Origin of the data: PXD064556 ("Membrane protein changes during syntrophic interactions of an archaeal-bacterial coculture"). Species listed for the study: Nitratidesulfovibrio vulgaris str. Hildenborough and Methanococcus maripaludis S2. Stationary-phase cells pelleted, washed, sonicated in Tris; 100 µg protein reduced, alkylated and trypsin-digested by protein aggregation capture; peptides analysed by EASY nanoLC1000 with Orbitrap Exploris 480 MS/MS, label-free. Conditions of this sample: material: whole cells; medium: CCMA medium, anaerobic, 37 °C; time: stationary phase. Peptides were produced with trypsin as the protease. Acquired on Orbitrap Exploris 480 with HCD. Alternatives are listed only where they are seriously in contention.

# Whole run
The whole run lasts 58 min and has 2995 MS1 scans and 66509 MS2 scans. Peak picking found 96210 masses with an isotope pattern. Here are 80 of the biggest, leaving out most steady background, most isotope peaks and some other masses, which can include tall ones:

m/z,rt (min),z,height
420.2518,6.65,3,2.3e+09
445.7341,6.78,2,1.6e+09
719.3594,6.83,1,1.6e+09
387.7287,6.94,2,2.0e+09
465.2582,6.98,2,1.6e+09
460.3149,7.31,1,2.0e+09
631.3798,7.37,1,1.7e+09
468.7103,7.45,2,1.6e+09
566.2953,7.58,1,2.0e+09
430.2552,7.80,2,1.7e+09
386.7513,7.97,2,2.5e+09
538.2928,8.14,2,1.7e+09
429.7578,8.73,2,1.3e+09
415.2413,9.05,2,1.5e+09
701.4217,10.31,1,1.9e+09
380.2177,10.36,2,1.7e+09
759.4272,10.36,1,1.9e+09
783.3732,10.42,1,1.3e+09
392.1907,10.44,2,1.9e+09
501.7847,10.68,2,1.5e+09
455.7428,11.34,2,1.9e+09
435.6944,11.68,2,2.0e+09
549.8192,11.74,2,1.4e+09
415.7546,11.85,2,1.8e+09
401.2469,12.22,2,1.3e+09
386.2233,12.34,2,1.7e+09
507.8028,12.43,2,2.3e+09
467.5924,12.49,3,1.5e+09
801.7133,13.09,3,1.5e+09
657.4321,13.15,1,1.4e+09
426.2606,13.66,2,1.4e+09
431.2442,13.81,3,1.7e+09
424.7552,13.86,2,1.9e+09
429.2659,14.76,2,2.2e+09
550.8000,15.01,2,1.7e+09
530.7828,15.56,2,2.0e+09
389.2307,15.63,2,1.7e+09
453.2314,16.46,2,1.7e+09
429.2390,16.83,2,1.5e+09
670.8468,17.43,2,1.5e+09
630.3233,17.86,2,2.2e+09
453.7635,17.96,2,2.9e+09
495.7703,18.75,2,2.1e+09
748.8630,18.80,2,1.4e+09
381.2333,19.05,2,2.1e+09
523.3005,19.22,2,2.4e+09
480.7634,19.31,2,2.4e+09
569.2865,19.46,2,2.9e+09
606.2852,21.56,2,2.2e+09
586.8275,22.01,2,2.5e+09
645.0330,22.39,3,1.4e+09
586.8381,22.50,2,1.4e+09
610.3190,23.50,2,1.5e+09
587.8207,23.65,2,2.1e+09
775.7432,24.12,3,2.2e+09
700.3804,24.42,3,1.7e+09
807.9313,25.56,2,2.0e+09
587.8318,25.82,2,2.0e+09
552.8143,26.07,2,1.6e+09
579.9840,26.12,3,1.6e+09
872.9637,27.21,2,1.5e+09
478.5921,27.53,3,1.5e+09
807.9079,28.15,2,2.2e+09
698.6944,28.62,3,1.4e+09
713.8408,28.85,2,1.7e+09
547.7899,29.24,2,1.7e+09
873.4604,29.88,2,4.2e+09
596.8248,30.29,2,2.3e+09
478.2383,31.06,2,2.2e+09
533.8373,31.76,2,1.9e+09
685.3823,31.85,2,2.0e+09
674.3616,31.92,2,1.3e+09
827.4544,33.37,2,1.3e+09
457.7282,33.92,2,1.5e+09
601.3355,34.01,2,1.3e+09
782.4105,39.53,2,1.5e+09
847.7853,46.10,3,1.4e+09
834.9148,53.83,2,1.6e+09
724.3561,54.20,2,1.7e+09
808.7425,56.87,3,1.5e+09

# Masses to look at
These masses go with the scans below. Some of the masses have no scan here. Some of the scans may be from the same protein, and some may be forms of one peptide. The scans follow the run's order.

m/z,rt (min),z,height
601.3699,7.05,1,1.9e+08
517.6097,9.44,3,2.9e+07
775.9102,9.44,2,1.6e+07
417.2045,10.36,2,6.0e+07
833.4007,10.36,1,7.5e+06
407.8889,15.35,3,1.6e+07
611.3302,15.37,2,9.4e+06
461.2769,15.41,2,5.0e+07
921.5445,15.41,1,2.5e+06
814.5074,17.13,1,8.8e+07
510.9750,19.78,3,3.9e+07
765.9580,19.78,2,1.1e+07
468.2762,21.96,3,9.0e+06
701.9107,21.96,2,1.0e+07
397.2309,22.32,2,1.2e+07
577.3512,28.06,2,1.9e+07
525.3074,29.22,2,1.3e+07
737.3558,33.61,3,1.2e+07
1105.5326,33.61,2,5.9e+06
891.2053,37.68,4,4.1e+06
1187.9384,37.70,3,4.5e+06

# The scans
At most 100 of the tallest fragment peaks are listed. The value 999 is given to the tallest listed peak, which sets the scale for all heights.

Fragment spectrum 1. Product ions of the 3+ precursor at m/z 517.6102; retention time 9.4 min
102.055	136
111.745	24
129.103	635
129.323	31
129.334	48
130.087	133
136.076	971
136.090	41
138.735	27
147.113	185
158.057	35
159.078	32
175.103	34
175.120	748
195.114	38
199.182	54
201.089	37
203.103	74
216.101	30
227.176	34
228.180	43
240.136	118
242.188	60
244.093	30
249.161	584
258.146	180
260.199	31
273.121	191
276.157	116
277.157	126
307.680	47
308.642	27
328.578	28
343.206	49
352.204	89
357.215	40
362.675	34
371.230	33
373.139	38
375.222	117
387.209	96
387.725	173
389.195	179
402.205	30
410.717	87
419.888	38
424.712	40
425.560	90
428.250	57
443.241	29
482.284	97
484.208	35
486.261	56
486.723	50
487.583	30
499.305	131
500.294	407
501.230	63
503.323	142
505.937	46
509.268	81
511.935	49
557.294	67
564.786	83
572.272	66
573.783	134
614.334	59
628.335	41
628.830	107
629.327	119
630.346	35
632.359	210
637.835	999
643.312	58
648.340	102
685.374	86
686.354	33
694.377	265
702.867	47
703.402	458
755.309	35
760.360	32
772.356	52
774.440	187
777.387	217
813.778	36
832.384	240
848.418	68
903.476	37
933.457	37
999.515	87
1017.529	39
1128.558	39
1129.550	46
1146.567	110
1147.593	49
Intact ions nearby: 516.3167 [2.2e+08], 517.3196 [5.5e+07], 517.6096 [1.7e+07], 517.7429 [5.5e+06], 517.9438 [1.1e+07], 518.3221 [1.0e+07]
Peptide: YLKENEAAEKVEK 99%
Peak assignments:
mz,ion
102.055,imm(E)
129.103,y1-H2O
130.087,y1-NH3
136.076,imm(Y)
147.113,y1
201.089,internal-EA
216.101,internal-EN-CO
242.188,internal-LK
244.093,internal-EN
249.161,a2
258.146,y2-H2O
276.157,y2
277.157,b2
307.680,y5-H2O++
352.204,y6++
357.215,y3-H2O
371.230,internal-LKE
373.139,internal-ENE
375.222,y3
387.725,y7++
389.195,b6++
424.712,b7++
425.560,y11+++
428.250,internal-AEKV
443.241,y8-H2O++
486.261,internal-EKVE
501.230,internal-KENE
503.323,y4
509.268,y9++
511.935,parent-NH3+++
564.786,y10-H2O++
573.783,y10++
628.830,y11-H2O++
629.327,b11-H2O++
632.359,y5
637.835,y11++
648.340,b5
685.374,y12-H2O++
694.377,y12++
702.867,b12++
703.402,y6
760.360,b6-NH3
774.440,y7
777.387,b6
848.418,b7
903.476,y8
999.515,y9-H2O
1017.529,y9
1128.558,y10-H2O
1129.550,y10-NH3
1146.567,y10

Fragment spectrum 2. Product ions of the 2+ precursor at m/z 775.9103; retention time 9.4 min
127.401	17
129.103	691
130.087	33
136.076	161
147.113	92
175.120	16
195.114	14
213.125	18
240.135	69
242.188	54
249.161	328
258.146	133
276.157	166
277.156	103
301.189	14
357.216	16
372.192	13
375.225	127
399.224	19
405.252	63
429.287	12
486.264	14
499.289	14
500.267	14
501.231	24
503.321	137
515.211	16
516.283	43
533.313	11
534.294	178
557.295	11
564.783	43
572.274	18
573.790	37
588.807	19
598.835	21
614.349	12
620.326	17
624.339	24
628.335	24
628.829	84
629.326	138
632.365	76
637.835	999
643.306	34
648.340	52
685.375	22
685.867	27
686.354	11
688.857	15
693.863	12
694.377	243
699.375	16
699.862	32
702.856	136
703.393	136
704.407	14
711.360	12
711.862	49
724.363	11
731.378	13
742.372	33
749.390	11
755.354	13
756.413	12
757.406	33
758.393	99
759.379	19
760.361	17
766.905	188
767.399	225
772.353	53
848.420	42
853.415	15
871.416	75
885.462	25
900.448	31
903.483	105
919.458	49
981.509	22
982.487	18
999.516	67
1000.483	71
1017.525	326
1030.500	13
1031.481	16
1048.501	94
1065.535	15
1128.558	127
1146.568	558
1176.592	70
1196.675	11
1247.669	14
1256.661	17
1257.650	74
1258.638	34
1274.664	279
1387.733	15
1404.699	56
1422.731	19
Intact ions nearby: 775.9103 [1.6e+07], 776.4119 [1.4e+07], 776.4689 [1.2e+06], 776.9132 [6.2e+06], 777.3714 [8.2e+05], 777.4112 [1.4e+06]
The same neutral mass as scan 1, in a different charge state and at about the same time. Shared peaks include that scan's y4, y5, y8, y9, y10, y10++, y11++ and y12++.
Peptide: YLKENEAAEKVEK 99%
Peak assignments:
mz,ion
129.103,y1-H2O
130.087,y1-NH3
136.076,imm(Y)
147.113,y1
242.188,internal-LK
249.161,a2
258.146,y2-H2O
276.157,y2
277.156,b2
357.216,y3-H2O
372.192,internal-KEN
375.225,y3
405.252,b3
501.231,internal-KENE
503.321,y4
516.283,b4-H2O
534.294,b4
564.783,y10-H2O++
573.790,y10++
588.807,b10++
614.349,y5-H2O
628.829,y11-H2O++
629.326,b11-H2O++
632.365,y5
637.835,y11++
648.340,b5
685.867,y12-NH3++
694.377,y12++
702.856,b12++
757.406,y7-NH3
760.361,b6-NH3
766.905,parent-H2O++
767.399,parent-NH3++
848.420,b7
903.483,y8
919.458,b8
999.516,y9-H2O
1017.525,y9
1031.481,b9-NH3
1048.501,b9
1128.558,y10-H2O
1146.568,y10
1176.592,b10
1256.661,y11-H2O
1257.650,b11-H2O
1258.638,b11-NH3
1274.664,y11
1404.699,b12

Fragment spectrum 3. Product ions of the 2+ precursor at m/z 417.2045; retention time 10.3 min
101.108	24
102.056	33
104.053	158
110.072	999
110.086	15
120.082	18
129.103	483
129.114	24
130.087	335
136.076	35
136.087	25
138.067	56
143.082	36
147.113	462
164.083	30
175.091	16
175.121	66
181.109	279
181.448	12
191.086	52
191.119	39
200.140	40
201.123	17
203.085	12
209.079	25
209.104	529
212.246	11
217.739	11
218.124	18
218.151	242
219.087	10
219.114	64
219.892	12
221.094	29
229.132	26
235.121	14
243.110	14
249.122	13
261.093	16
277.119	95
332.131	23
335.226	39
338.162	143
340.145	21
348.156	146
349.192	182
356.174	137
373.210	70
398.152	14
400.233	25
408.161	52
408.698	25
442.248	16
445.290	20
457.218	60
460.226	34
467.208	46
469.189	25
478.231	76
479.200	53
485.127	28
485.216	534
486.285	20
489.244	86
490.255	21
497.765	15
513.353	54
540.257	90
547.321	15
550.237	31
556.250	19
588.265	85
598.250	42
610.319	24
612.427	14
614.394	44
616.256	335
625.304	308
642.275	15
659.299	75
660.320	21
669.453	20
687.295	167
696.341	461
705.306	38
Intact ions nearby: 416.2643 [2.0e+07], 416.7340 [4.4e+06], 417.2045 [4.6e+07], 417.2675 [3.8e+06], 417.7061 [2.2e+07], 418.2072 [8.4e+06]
Peptide: HAFEMAK 99%
Peak assignments:
mz,ion
101.108,imm(K)
102.056,imm(E)
104.053,imm(M)
110.072,imm(H)
120.082,imm(F)
129.103,y1-H2O
130.087,y1-NH3
147.113,y1
175.091,internal-MA-CO
181.109,a2
191.119,internal-AF-CO
200.140,y2-H2O
201.123,y2-NH3
203.085,internal-MA
209.104,b2
218.151,y2
219.114,internal-AF
243.110,b4++
249.122,internal-FE-CO
261.093,internal-EM
277.119,internal-FE
332.131,internal-EMA
338.162,b3-H2O
348.156,internal-AFE
349.192,y3
356.174,b3
408.161,internal-FEM
457.218,a4
460.226,y4-H2O
467.208,b4-H2O
478.231,y4
479.200,internal-AFEM
485.216,b4
588.265,a5
598.250,b5-H2O
616.256,b5
625.304,y5
659.299,a6
687.295,b6
696.341,y6

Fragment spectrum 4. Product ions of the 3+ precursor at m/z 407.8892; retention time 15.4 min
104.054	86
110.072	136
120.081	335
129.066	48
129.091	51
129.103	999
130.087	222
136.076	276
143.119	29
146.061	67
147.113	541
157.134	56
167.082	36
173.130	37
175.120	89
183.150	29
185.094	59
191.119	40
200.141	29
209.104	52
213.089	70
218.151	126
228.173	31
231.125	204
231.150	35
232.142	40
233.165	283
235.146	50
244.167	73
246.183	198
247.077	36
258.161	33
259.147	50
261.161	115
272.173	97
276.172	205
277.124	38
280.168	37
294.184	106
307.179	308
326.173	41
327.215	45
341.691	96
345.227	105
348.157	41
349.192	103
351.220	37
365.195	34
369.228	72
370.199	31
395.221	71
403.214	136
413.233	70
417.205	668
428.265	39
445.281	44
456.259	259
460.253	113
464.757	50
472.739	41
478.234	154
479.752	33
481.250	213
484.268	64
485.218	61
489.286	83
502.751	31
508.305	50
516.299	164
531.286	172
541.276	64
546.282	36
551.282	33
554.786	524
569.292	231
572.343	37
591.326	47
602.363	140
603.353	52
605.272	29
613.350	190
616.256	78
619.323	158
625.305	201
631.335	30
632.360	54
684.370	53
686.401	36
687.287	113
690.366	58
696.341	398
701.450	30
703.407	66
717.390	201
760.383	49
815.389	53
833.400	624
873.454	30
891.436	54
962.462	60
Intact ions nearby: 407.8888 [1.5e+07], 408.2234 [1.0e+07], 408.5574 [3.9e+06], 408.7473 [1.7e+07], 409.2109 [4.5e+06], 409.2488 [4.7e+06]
Compared with scan 3, this peptide measures about 388.25 Da heavier. The peaks in common include scan 3's y1, y2, y3, y4, y5 and y6.
Peptide: IFKHAFEMAK 99%
Peak assignments:
mz,ion
104.054,imm(M)
110.072,imm(H)
120.081,imm(F)
129.103,y1-H2O
130.087,y1-NH3
147.113,y1
200.141,y2-H2O
209.104,internal-HA
218.151,y2
233.165,a2
261.161,b2
276.172,internal-FK
348.157,internal-AFE
349.192,y3
413.233,internal-FKH
417.205,y7++
472.739,y8-NH3++
478.234,y4
481.250,y8++
484.268,internal-FKHA
485.218,internal-HAFE
508.305,b4-H2O
554.786,y9++
625.305,y5
696.341,y6
815.389,y7-H2O
833.400,y7

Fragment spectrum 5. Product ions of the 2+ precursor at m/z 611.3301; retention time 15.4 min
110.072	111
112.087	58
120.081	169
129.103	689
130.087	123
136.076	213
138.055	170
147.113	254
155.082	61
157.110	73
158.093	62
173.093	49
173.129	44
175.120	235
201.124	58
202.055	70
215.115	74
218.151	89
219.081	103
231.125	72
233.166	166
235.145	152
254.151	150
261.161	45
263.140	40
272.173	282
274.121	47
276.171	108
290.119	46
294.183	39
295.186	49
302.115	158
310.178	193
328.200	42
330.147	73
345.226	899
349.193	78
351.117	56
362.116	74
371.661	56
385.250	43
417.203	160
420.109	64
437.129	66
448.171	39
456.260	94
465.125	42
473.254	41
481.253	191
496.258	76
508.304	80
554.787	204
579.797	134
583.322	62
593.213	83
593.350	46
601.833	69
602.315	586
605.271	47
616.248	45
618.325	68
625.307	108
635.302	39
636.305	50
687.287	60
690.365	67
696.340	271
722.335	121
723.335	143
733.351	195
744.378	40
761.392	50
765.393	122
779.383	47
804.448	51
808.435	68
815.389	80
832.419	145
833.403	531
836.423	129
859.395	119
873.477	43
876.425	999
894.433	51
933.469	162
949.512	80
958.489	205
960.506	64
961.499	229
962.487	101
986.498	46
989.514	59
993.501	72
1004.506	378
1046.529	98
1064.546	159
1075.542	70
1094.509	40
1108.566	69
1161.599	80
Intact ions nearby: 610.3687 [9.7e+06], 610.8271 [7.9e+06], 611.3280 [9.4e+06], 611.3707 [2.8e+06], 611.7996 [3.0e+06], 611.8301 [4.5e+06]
The same neutral mass as scan 4, at another charge and at about the same time. The peaks in common include scan 4's y2, y3, y5, y6, y7, y7++, y8++ and y9++.
Peptide: IFKHAFEMAK 99%
Peak assignments:
mz,ion
110.072,imm(H)
120.081,imm(F)
129.103,y1-H2O
130.087,y1-NH3
147.113,y1
201.124,y2-NH3
218.151,y2
233.166,a2
261.161,b2
349.193,y3
417.203,y7++
481.253,y8++
508.304,b4-H2O
554.787,y9++
625.307,y5
696.340,y6
815.389,y7-H2O
833.403,y7
961.499,y8
986.498,b8-H2O
1004.506,b8
1075.542,b9
1108.566,y9

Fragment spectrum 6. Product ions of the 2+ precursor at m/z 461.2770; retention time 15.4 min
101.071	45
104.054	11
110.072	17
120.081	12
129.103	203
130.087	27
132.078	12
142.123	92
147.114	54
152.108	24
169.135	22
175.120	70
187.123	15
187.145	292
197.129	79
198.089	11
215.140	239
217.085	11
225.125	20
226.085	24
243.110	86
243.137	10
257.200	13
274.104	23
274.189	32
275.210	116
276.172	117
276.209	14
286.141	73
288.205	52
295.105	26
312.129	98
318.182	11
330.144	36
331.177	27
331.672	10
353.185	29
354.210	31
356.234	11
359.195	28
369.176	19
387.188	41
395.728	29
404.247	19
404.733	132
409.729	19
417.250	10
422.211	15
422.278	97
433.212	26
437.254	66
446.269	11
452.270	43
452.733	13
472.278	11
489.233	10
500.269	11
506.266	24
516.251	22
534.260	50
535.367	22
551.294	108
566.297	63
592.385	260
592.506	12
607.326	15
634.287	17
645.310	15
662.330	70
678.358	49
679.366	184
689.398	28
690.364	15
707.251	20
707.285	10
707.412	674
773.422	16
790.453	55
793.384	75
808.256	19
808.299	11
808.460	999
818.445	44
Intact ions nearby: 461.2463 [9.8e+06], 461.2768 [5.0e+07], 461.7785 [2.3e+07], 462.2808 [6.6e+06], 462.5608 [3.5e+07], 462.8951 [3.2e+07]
Peptide: ITDGLFKK 99%
Peak assignments:
mz,ion
120.081,imm(F)
129.103,y1-H2O
130.087,y1-NH3
147.114,y1
187.145,a2
197.129,b2-H2O
215.140,b2
217.085,internal-TD
257.200,y2-H2O
274.104,internal-TDG
275.210,y2
276.172,internal-FK
286.141,internal-DGL
318.182,internal-GLF
354.210,y6++
359.195,a4
369.176,b4-H2O
387.188,b4
395.728,y7-H2O++
404.733,y7++
422.278,y3
433.212,internal-DGLF
452.270,parent-H2O++
472.278,a5
500.269,b5
535.367,y4
592.385,y5
689.398,y6-H2O
707.412,y6
790.453,y7-H2O
808.460,y7

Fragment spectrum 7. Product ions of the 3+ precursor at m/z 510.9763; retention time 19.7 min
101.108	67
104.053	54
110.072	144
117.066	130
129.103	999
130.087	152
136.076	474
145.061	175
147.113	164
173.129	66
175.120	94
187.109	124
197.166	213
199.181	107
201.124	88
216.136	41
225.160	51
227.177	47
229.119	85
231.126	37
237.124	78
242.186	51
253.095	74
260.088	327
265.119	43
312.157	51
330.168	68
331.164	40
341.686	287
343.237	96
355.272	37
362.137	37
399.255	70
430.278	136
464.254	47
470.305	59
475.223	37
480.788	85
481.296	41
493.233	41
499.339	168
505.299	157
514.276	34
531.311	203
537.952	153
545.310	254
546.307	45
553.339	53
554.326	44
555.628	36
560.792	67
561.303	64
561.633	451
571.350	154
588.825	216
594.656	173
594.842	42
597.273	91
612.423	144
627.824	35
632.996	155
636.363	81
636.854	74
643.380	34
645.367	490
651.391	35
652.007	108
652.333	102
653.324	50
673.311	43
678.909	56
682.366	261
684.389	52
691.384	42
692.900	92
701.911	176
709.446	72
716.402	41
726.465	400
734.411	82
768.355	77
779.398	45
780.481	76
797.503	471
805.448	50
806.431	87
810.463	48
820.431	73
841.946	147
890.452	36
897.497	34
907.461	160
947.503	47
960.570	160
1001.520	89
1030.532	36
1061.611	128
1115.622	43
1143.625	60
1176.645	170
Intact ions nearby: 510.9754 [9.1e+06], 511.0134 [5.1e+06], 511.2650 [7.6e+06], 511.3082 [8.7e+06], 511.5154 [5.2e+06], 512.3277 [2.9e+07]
Peptide: KILDTYANIRPVK 99%
Peak assignments:
mz,ion
101.108,a1
129.103,y1-H2O
130.087,y1-NH3
136.076,imm(Y)
147.113,y1
199.181,internal-IL-CO
201.124,internal-LD-CO
225.160,b2-NH3
227.177,internal-IL
229.119,internal-LD
237.124,internal-TY-CO
242.186,b2
265.119,internal-TY
312.157,internal-LDT-H2O
330.168,internal-LDT
343.237,y3
355.272,b3
399.255,y7++
470.305,b4
480.788,y8++
493.233,internal-LDTY
499.339,y4
505.299,parent-NH3+++
531.311,y9++
553.339,b5-H2O
554.326,b5-NH3
571.350,b5
588.825,y10++
594.842,b10++
612.423,y5
636.363,y11-H2O++
636.854,y11-NH3++
645.367,y11++
684.389,b12-NH3++
692.900,b12++
701.911,y12++
709.446,y6-NH3
716.402,b6-H2O
726.465,y6
734.411,b6
780.481,y7-NH3
797.503,y7
805.448,b7
960.570,y8
1061.611,y9
1176.645,y10
Probable second peptide in the scan: SGDVAAMRDQLSKHDAALR, 4+, precursor 511.01. Ions: b2 145.061, y1 175.120, b3 260.088, y4 430.278, y5 545.310, y6 682.366, y7 810.463, y8 897.497

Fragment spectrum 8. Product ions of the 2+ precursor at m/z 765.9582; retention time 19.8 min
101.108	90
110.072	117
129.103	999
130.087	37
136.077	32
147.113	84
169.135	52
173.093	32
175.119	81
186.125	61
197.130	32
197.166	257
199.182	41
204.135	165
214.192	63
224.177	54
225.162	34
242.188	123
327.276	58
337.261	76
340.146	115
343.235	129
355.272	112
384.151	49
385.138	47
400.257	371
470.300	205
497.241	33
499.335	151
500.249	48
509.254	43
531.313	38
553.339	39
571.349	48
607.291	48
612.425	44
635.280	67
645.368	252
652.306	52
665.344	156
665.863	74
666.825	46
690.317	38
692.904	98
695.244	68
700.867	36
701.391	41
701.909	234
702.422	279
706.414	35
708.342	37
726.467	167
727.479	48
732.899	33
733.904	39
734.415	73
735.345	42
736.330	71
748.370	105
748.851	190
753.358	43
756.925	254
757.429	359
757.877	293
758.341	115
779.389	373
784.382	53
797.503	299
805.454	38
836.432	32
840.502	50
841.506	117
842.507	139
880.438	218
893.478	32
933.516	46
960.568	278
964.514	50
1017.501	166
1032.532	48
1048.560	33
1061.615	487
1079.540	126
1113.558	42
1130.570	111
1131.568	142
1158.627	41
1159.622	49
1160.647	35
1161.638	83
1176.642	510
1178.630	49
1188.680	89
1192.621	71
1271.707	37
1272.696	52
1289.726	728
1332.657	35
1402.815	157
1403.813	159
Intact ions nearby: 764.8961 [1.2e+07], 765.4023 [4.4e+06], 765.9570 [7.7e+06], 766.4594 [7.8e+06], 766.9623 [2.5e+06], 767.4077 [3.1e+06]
Same neutral mass as scan 7, at another charge and at about the same time. Recurring here: that scan's y6, y7, y8, y9, y9++, y10, y11++ and y12++.
Peptide: KILDTYANIRPVK 99%
Peak assignments:
mz,ion
101.108,a1
129.103,y1-H2O
130.087,y1-NH3
136.077,imm(Y)
147.113,y1
169.135,internal-PV-CO
197.130,internal-PV
214.192,a2
224.177,b2-H2O
225.162,b2-NH3
242.188,b2
327.276,a3
337.261,b3-H2O
343.235,y3
355.272,b3
470.300,b4
499.335,y4
531.313,y9++
553.339,b5-H2O
571.349,b5
612.425,y5
645.368,y11++
692.904,b12++
701.909,y12++
706.414,a6
726.467,y6
734.415,b6
797.503,y7
805.454,b7
960.568,y8
1061.615,y9
1158.627,y10-H2O
1159.622,y10-NH3
1176.642,y10
1188.680,b10
1271.707,y11-H2O
1272.696,y11-NH3
1289.726,y11
1402.815,y12
1403.813,y12 iso1
Probable second peptide in the scan: QASDLHTPMFTQR, 2+, precursor 766.37. Ions: y1 175.119, b6 652.306, b7 753.358, y6 779.389, y7 880.438, y8 1017.501

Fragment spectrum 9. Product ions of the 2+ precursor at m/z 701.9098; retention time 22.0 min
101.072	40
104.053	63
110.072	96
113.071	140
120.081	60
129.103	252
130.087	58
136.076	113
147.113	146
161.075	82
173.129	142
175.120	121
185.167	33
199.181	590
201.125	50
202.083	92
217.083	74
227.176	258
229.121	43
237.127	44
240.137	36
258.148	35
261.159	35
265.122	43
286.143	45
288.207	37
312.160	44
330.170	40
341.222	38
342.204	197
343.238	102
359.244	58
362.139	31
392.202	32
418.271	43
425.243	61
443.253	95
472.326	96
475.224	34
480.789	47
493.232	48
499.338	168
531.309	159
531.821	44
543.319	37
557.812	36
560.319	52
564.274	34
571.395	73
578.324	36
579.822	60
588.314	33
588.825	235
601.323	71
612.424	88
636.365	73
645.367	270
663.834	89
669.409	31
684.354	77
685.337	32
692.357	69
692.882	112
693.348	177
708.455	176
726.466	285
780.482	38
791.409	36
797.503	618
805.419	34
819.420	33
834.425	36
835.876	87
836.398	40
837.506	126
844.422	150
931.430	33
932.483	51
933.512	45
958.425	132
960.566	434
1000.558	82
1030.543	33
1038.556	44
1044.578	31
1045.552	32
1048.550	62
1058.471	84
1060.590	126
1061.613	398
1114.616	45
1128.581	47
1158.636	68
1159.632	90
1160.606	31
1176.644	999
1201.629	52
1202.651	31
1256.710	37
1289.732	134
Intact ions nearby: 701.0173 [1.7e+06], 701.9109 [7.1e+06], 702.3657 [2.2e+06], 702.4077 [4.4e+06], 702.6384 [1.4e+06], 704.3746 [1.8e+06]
Compared with scan 8, this peptide measures about 128.10 Da lighter. Shared peaks include scan 8's y6, y7, y8, y9, y9++, y10, y11 and y11++. Moved by the same mass: scan 8's b3 to 227.176 (b2 here), b4 to 342.204 (b3 here), b5 to 443.253 (b4 here), b10 to 1060.590 (b9 here).
Peptide: ILDTYANIRPVK 99%
Peak assignments:
mz,ion
129.103,y1-H2O
130.087,y1-NH3
136.076,imm(Y)
147.113,y1
199.181,a2
201.125,internal-LD-CO
217.083,internal-DT
227.176,b2
229.121,internal-LD
237.127,internal-TY-CO
265.122,internal-TY
330.170,internal-LDT
342.204,b3
343.238,y3
425.243,b4-H2O
443.253,b4
480.789,y8++
493.232,internal-LDTY
499.338,y4
531.309,y9++
579.822,y10-H2O++
588.314,b5-H2O
588.825,y10++
612.424,y5
636.365,y11-H2O++
645.367,y11++
726.466,y6
780.482,y7-NH3
797.503,y7
960.566,y8
1044.578,y9-NH3
1060.590,b9
1061.613,y9
1158.636,y10-H2O
1159.632,y10-NH3
1176.644,y10
1256.710,b11
1289.732,y11

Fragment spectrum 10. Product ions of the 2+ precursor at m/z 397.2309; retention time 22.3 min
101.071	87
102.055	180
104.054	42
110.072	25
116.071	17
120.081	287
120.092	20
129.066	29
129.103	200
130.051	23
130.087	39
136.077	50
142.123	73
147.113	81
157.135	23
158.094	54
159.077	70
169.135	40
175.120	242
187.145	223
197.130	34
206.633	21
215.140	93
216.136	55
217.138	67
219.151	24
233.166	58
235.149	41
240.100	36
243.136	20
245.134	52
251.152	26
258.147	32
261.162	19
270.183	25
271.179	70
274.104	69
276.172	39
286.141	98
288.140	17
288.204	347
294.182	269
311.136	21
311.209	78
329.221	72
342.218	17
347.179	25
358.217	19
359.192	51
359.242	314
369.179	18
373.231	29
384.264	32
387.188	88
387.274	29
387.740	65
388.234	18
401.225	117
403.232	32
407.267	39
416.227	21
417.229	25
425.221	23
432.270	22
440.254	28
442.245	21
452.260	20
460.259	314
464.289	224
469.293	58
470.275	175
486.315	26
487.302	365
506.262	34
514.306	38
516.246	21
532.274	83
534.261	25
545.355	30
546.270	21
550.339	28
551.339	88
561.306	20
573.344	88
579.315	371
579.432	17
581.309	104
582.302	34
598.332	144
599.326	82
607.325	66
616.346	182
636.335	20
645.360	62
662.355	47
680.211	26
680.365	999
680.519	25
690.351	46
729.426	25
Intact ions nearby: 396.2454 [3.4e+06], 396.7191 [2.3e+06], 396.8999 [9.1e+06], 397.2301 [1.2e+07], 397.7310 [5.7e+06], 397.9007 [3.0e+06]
Relative to scan 6, this peptide measures about 128.09 Da lighter. Recurring here: that scan's b2, b4 and y1. Moved by the same mass: scan 6's y3 to 294.182 (y2 here), y4 to 407.267 (y3 here), y5 to 464.289 (y4 here), y6 to 579.315 (y5 here), y7 to 680.365 (y6 here).
Peptide: ITDGLFK 98%
Peak assignments:
mz,ion
120.081,imm(F)
129.103,y1-H2O
130.087,y1-NH3
147.113,y1
187.145,a2
197.130,b2-H2O
215.140,b2
274.104,internal-TDG
276.172,y2-H2O
286.141,internal-DGL
294.182,y2
359.192,a4
369.179,b4-H2O
387.188,b4
407.267,y3
464.289,y4
561.306,y5-H2O
579.315,y5
662.355,y6-H2O
680.365,y6
Probable second peptide in the scan: SKLMIEQALR, 3+, precursor 396.90. Ions: y1 175.120, b2 216.136, y2 288.204, b3 329.221, y3 359.242, b4 460.259, y4 487.302, b5 573.344, y5 616.346, y6 729.426

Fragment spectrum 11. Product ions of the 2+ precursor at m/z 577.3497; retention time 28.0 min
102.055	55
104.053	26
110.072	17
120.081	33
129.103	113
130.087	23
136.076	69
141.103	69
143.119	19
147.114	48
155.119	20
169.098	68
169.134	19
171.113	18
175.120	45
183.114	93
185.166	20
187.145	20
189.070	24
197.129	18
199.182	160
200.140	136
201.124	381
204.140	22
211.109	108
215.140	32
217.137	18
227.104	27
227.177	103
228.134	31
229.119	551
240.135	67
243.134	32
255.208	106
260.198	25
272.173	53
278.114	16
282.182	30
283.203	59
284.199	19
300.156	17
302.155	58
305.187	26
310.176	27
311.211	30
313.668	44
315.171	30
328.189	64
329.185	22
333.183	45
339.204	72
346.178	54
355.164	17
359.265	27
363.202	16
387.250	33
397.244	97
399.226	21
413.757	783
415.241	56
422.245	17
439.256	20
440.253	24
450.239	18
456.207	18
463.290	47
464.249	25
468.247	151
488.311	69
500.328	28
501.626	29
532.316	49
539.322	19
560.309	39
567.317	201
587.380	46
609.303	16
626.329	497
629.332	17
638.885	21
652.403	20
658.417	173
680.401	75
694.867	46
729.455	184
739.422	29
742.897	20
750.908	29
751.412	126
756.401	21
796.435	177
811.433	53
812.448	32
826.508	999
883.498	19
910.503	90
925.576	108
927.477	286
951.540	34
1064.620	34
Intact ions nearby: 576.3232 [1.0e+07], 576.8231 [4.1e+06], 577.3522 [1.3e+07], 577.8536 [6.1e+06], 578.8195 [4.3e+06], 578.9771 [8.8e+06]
Peptide: EVVPAAVEVLK 99%
Peak assignments:
mz,ion
102.055,a1
129.103,y1-H2O
130.087,y1-NH3
141.103,internal-PA-CO
143.119,internal-AV-CO
147.114,y1
169.098,internal-PA
169.134,internal-VP-CO
171.113,internal-AV
197.129,internal-VP
201.124,a2
211.109,b2-H2O
229.119,b2
240.135,internal-PAA
260.198,y2
300.156,internal-AVE
310.176,b3-H2O
328.189,b3
339.204,internal-VPAA
359.265,y3
399.226,internal-AVEV
413.757,y8++
463.290,y9++
468.247,internal-PAAVE
488.311,y4
539.322,a6
567.317,b6
587.380,y5
658.417,y6
729.455,y7
826.508,y8
925.576,y9

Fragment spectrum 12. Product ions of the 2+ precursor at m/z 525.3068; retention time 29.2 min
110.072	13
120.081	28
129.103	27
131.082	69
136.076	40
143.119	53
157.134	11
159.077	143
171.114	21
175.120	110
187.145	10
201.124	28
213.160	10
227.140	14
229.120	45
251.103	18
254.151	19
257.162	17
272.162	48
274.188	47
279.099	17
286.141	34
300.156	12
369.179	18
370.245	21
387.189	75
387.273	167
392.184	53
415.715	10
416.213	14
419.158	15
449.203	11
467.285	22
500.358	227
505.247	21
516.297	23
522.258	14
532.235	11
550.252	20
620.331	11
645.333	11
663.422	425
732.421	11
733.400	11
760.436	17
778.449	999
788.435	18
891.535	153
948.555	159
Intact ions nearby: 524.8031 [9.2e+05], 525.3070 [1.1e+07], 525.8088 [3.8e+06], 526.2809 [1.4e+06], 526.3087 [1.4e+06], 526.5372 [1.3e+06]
Peptide: TGIDYIIVR 99%
Peak assignments:
mz,ion
131.082,a2
136.076,imm(Y)
143.119,internal-GI-CO
159.077,b2
171.114,internal-GI
175.120,y1
201.124,internal-ID-CO
213.160,internal-IV
229.120,internal-ID
251.103,internal-DY-CO
254.151,b3-H2O
257.162,y2-NH3
272.162,b3
274.188,y2
279.099,internal-DY
286.141,internal-GID
369.179,b4-H2O
370.245,y3-NH3
387.189,b4
387.273,y3
392.184,internal-IDY
449.203,internal-GIDY
500.358,y4
516.297,parent-H2O++
522.258,a5
550.252,b5
645.333,b6-H2O
663.422,y5
760.436,y6-H2O
778.449,y6
891.535,y7
948.555,y8

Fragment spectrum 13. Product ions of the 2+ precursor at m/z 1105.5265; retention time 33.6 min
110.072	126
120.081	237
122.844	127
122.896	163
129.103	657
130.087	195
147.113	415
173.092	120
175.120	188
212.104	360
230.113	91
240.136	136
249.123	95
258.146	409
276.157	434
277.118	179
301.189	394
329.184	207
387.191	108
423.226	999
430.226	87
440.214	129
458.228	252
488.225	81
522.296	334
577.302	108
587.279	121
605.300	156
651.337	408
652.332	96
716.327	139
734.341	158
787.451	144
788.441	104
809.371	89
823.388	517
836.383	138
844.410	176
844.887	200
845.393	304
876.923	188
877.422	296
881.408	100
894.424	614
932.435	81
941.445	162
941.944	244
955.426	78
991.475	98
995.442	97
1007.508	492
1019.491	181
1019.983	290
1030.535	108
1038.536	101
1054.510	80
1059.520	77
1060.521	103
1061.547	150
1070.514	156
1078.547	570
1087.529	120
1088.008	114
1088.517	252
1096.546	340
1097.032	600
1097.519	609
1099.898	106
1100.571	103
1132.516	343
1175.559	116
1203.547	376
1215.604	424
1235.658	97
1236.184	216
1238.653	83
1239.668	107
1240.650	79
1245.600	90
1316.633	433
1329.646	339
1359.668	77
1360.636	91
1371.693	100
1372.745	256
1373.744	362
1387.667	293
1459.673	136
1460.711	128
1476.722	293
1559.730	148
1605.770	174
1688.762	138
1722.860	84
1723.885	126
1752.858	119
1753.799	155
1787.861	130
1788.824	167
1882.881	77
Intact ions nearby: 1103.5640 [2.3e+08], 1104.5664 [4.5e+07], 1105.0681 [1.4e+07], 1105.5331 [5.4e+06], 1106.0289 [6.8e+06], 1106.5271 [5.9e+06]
Peptide: ATGVEFEFNHALAGDEVFEK 99%
Peak assignments:
mz,ion
110.072,imm(H)
120.081,imm(F)
129.103,y1-H2O
130.087,y1-NH3
147.113,y1
173.092,b2
212.104,b3-H2O
230.113,b3
249.123,internal-EF-CO
258.146,y2-H2O
276.157,y2
277.118,internal-EF
301.189,a4
329.184,b4
387.191,internal-TGVE
423.226,y3
440.214,b5-H2O
458.228,b5
522.296,y4
577.302,a6
587.279,b6-H2O
605.300,b6
651.337,y5
716.327,b7-H2O
734.341,b7
823.388,y7
836.383,b16-NH3++
844.887,b16++
845.393,b16++ iso1
876.923,y15++
877.422,y15++ iso1
881.408,b8
894.424,y8
932.435,y16-H2O++
941.445,y16++
941.944,y16++ iso1
995.442,b9
1007.508,y9
1019.491,y18++
1019.983,y18++ iso1
1078.547,y10
1132.516,b10
1175.559,a11
1203.547,b11
1215.604,y11
1316.633,b12
1329.646,y12
1359.668,a13
1387.667,b13
1476.722,y13
1559.730,b15
1605.770,y14
1688.762,b16

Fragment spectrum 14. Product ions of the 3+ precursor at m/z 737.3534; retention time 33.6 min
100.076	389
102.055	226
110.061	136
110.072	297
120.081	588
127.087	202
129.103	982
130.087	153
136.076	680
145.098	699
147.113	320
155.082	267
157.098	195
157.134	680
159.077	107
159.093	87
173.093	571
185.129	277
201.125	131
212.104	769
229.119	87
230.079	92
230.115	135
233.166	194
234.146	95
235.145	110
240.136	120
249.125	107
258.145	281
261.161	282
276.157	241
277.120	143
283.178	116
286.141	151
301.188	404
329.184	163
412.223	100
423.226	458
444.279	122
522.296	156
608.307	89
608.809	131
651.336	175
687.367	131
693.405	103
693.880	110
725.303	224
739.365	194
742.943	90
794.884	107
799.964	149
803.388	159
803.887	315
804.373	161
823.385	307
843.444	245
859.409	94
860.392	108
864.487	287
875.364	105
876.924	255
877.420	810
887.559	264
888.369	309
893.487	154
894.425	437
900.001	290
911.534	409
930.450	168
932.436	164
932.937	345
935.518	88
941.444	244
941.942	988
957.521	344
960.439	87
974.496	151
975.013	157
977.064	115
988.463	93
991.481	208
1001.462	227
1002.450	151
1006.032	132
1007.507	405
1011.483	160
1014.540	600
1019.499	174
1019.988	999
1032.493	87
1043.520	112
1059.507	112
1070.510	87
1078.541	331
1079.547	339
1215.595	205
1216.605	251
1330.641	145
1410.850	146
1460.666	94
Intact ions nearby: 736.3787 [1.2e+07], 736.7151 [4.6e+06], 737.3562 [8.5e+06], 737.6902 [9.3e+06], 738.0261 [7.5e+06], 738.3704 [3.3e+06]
The same neutral mass as scan 13, at another charge and at about the same time. Recurring here: scan 13's y7, y8, y9, y10, y11, y15++, y16++ and y18++.
Peptide: ATGVEFEFNHALAGDEVFEK 99%
Peak assignments:
mz,ion
102.055,imm(E)
110.072,imm(H)
120.081,imm(F)
129.103,y1-H2O
130.087,y1-NH3
145.098,a2
147.113,y1
155.082,b2-H2O
173.093,b2
212.104,b3-H2O
230.115,b3
258.145,y2-H2O
276.157,y2
286.141,internal-GVE
301.188,a4
329.184,b4
423.226,y3
522.296,y4
608.307,y11++
608.809,y11++ iso1
651.336,y5
794.884,y14-NH3++
803.388,y14++
823.385,y7
876.924,y15++
894.425,y8
932.436,y16-H2O++
932.937,y16-NH3++
941.444,y16++
1007.507,y9
1019.499,y18++
1032.493,b19++
1078.541,y10
1079.547,y10 iso1
1215.595,y11
1216.605,y11 iso1
Probable second peptide in the scan: MHGLGNDYIYVDAISQKIENPNEISK, 4+, precursor 737.87. Ions: y2 234.146, y6 687.367, b7 725.303, b8 888.369, b9 1001.462

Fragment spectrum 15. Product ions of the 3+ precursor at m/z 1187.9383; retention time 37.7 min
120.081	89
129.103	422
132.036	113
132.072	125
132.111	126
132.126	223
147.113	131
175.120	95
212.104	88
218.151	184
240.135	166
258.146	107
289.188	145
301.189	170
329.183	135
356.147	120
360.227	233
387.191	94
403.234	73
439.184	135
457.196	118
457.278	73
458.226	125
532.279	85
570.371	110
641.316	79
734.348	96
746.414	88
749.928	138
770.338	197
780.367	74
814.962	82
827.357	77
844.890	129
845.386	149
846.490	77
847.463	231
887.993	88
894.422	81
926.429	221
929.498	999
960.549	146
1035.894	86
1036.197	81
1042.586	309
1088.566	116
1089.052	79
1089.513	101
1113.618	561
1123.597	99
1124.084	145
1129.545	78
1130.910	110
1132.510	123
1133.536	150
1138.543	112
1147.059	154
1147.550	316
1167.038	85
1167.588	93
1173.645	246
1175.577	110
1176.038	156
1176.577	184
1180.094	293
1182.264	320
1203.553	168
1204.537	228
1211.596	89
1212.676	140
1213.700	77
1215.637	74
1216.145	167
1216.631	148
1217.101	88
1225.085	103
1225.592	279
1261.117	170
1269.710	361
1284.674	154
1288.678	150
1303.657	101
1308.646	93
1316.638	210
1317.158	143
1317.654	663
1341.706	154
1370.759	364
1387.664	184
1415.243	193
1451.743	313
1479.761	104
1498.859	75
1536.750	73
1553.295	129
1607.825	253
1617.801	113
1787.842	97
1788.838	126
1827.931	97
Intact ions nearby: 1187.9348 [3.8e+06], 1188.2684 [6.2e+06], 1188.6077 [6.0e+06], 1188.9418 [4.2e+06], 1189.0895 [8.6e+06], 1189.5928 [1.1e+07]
Against scan 13, this peptide measures about 1351.75 Da heavier. The peaks in common include that scan's b5, b7, b10, b11, b12, b13, b16++ and y1.
Peptide: ATGVEFEFNHALAGDEVFEKTGVALPEETIAAAK 99%
Peak assignments:
mz,ion
120.081,imm(F)
129.103,y1-H2O
147.113,y1
212.104,b3-H2O
218.151,y2
240.135,internal-EK-H2O
258.146,internal-EK
289.188,y3
301.189,a4
329.183,b4
356.147,internal-PEE
360.227,y4
387.191,internal-TGVE
457.196,internal-PEET
458.226,b5
641.316,internal-PEETIA
734.348,b7
749.928,y15++
780.367,b15++
844.890,b16++
845.386,b16++ iso1
887.993,y17++
894.422,b17++
929.498,y9
1042.586,y10
1113.618,y11
1123.597,y22++
1132.510,b10
1138.543,b21-NH3++
1147.059,b21++
1167.038,b22-NH3++
1182.264,parent-NH3+++
1203.553,b11
1212.676,y12
1215.637,y24++
1216.145,y24++ iso1
1225.085,b23++
1225.592,b23++ iso1
1269.710,y13
1308.646,b25-NH3++
1316.638,b12
1317.158,b25++
1370.759,y14
1387.664,b13
1498.859,y15
1536.750,b29-NH3++
1787.842,b17
1788.838,b17 iso1

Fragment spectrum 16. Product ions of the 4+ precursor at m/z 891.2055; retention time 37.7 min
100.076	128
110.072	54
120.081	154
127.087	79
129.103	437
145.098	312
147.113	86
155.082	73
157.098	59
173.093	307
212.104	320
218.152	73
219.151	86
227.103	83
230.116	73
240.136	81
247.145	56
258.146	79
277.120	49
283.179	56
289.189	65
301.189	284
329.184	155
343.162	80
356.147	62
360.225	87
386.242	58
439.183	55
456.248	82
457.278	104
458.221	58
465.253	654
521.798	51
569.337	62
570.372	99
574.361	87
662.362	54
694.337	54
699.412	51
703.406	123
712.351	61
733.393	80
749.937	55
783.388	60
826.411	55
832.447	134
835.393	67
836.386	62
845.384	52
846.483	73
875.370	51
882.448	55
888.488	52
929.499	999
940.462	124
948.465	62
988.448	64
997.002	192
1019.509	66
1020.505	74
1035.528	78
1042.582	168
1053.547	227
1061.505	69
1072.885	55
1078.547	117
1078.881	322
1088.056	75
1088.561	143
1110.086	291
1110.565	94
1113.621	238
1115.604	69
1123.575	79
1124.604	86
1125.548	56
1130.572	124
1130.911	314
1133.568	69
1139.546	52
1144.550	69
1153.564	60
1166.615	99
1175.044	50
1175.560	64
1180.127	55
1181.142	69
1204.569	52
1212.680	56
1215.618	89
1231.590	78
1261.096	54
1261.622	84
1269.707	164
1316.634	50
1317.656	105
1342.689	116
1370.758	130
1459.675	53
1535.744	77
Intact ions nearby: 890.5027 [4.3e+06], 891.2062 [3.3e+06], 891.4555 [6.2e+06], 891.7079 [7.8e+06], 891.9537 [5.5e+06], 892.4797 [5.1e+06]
The same neutral mass as scan 15, in a different charge state and at about the same time. Recurring here: that scan's y9, y10, y11, y12, y13, y14, y15++ and y22++.
Peptide: ATGVEFEFNHALAGDEVFEKTGVALPEETIAAAK 99%
Peak assignments:
mz,ion
110.072,imm(H)
120.081,imm(F)
129.103,y1-H2O
145.098,y3++
147.113,y1
155.082,b2-H2O
157.098,internal-GV
173.093,b2
212.104,b3-H2O
218.152,y2
219.151,internal-VF-CO
227.103,internal-PE
230.116,b3
240.136,internal-EK-H2O
247.145,internal-VF
258.146,internal-EK
277.120,internal-EF
289.189,y3
301.189,a4
329.184,b4
356.147,internal-PEE
360.225,y4
386.242,internal-KTGV
456.248,y9-H2O++
458.221,b5
465.253,y9++
521.798,y10++
574.361,y6
694.337,b13++
703.406,y7
749.937,y15++
832.447,y8
929.499,y9
1035.528,y29+++
1042.582,y10
1078.547,y30+++
1078.881,y30+++ iso1
1088.056,y21++
1088.561,y21++ iso1
1113.621,y11
1123.575,y22++
1130.572,y32+++
1130.911,y32+++ iso1
1175.560,b22++
1180.127,y23++
1212.680,y12
1269.707,y13
1316.634,b12
1370.758,y14

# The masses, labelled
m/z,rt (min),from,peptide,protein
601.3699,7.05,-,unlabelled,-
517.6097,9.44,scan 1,YLKENEAAEKVEK,leuB
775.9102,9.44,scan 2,YLKENEAAEKVEK,leuB
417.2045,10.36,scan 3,HAFEMAK,leuB
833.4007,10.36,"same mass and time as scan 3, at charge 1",HAFEMAK,leuB
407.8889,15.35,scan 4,IFKHAFEMAK,leuB
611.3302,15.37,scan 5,IFKHAFEMAK,leuB
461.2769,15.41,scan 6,ITDGLFKK,leuB
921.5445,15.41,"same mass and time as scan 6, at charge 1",ITDGLFKK,leuB
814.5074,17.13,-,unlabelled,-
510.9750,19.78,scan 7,KILDTYANIRPVK,leuB
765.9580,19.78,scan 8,KILDTYANIRPVK,leuB
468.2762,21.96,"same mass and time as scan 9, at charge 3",ILDTYANIRPVK,leuB
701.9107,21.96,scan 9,ILDTYANIRPVK,leuB
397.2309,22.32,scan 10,ITDGLFK,leuB
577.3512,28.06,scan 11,EVVPAAVEVLK,leuB
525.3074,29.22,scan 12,TGIDYIIVR,leuB
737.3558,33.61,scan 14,ATGVEFEFNHALAGDEVFEK,leuB
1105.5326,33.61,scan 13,ATGVEFEFNHALAGDEVFEK,leuB
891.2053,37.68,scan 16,ATGVEFEFNHALAGDEVFEKTGVALPEETIAAAK,leuB
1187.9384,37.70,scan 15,ATGVEFEFNHALAGDEVFEKTGVALPEETIAAAK,leuB

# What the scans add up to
- Scans 1, 2, 3, 4, 5, 6, 7, 8, 9, 10, 11, 12, 13, 14, 15 and 16: 11 peptides of 3-isopropylmalate dehydrogenase (leuB, Q6LZT4, Methanococcus maripaludis). These scans cover residues 15-59, 82-94, 104-112, 145-154, 176-183 and 286-298 of its 330 residues.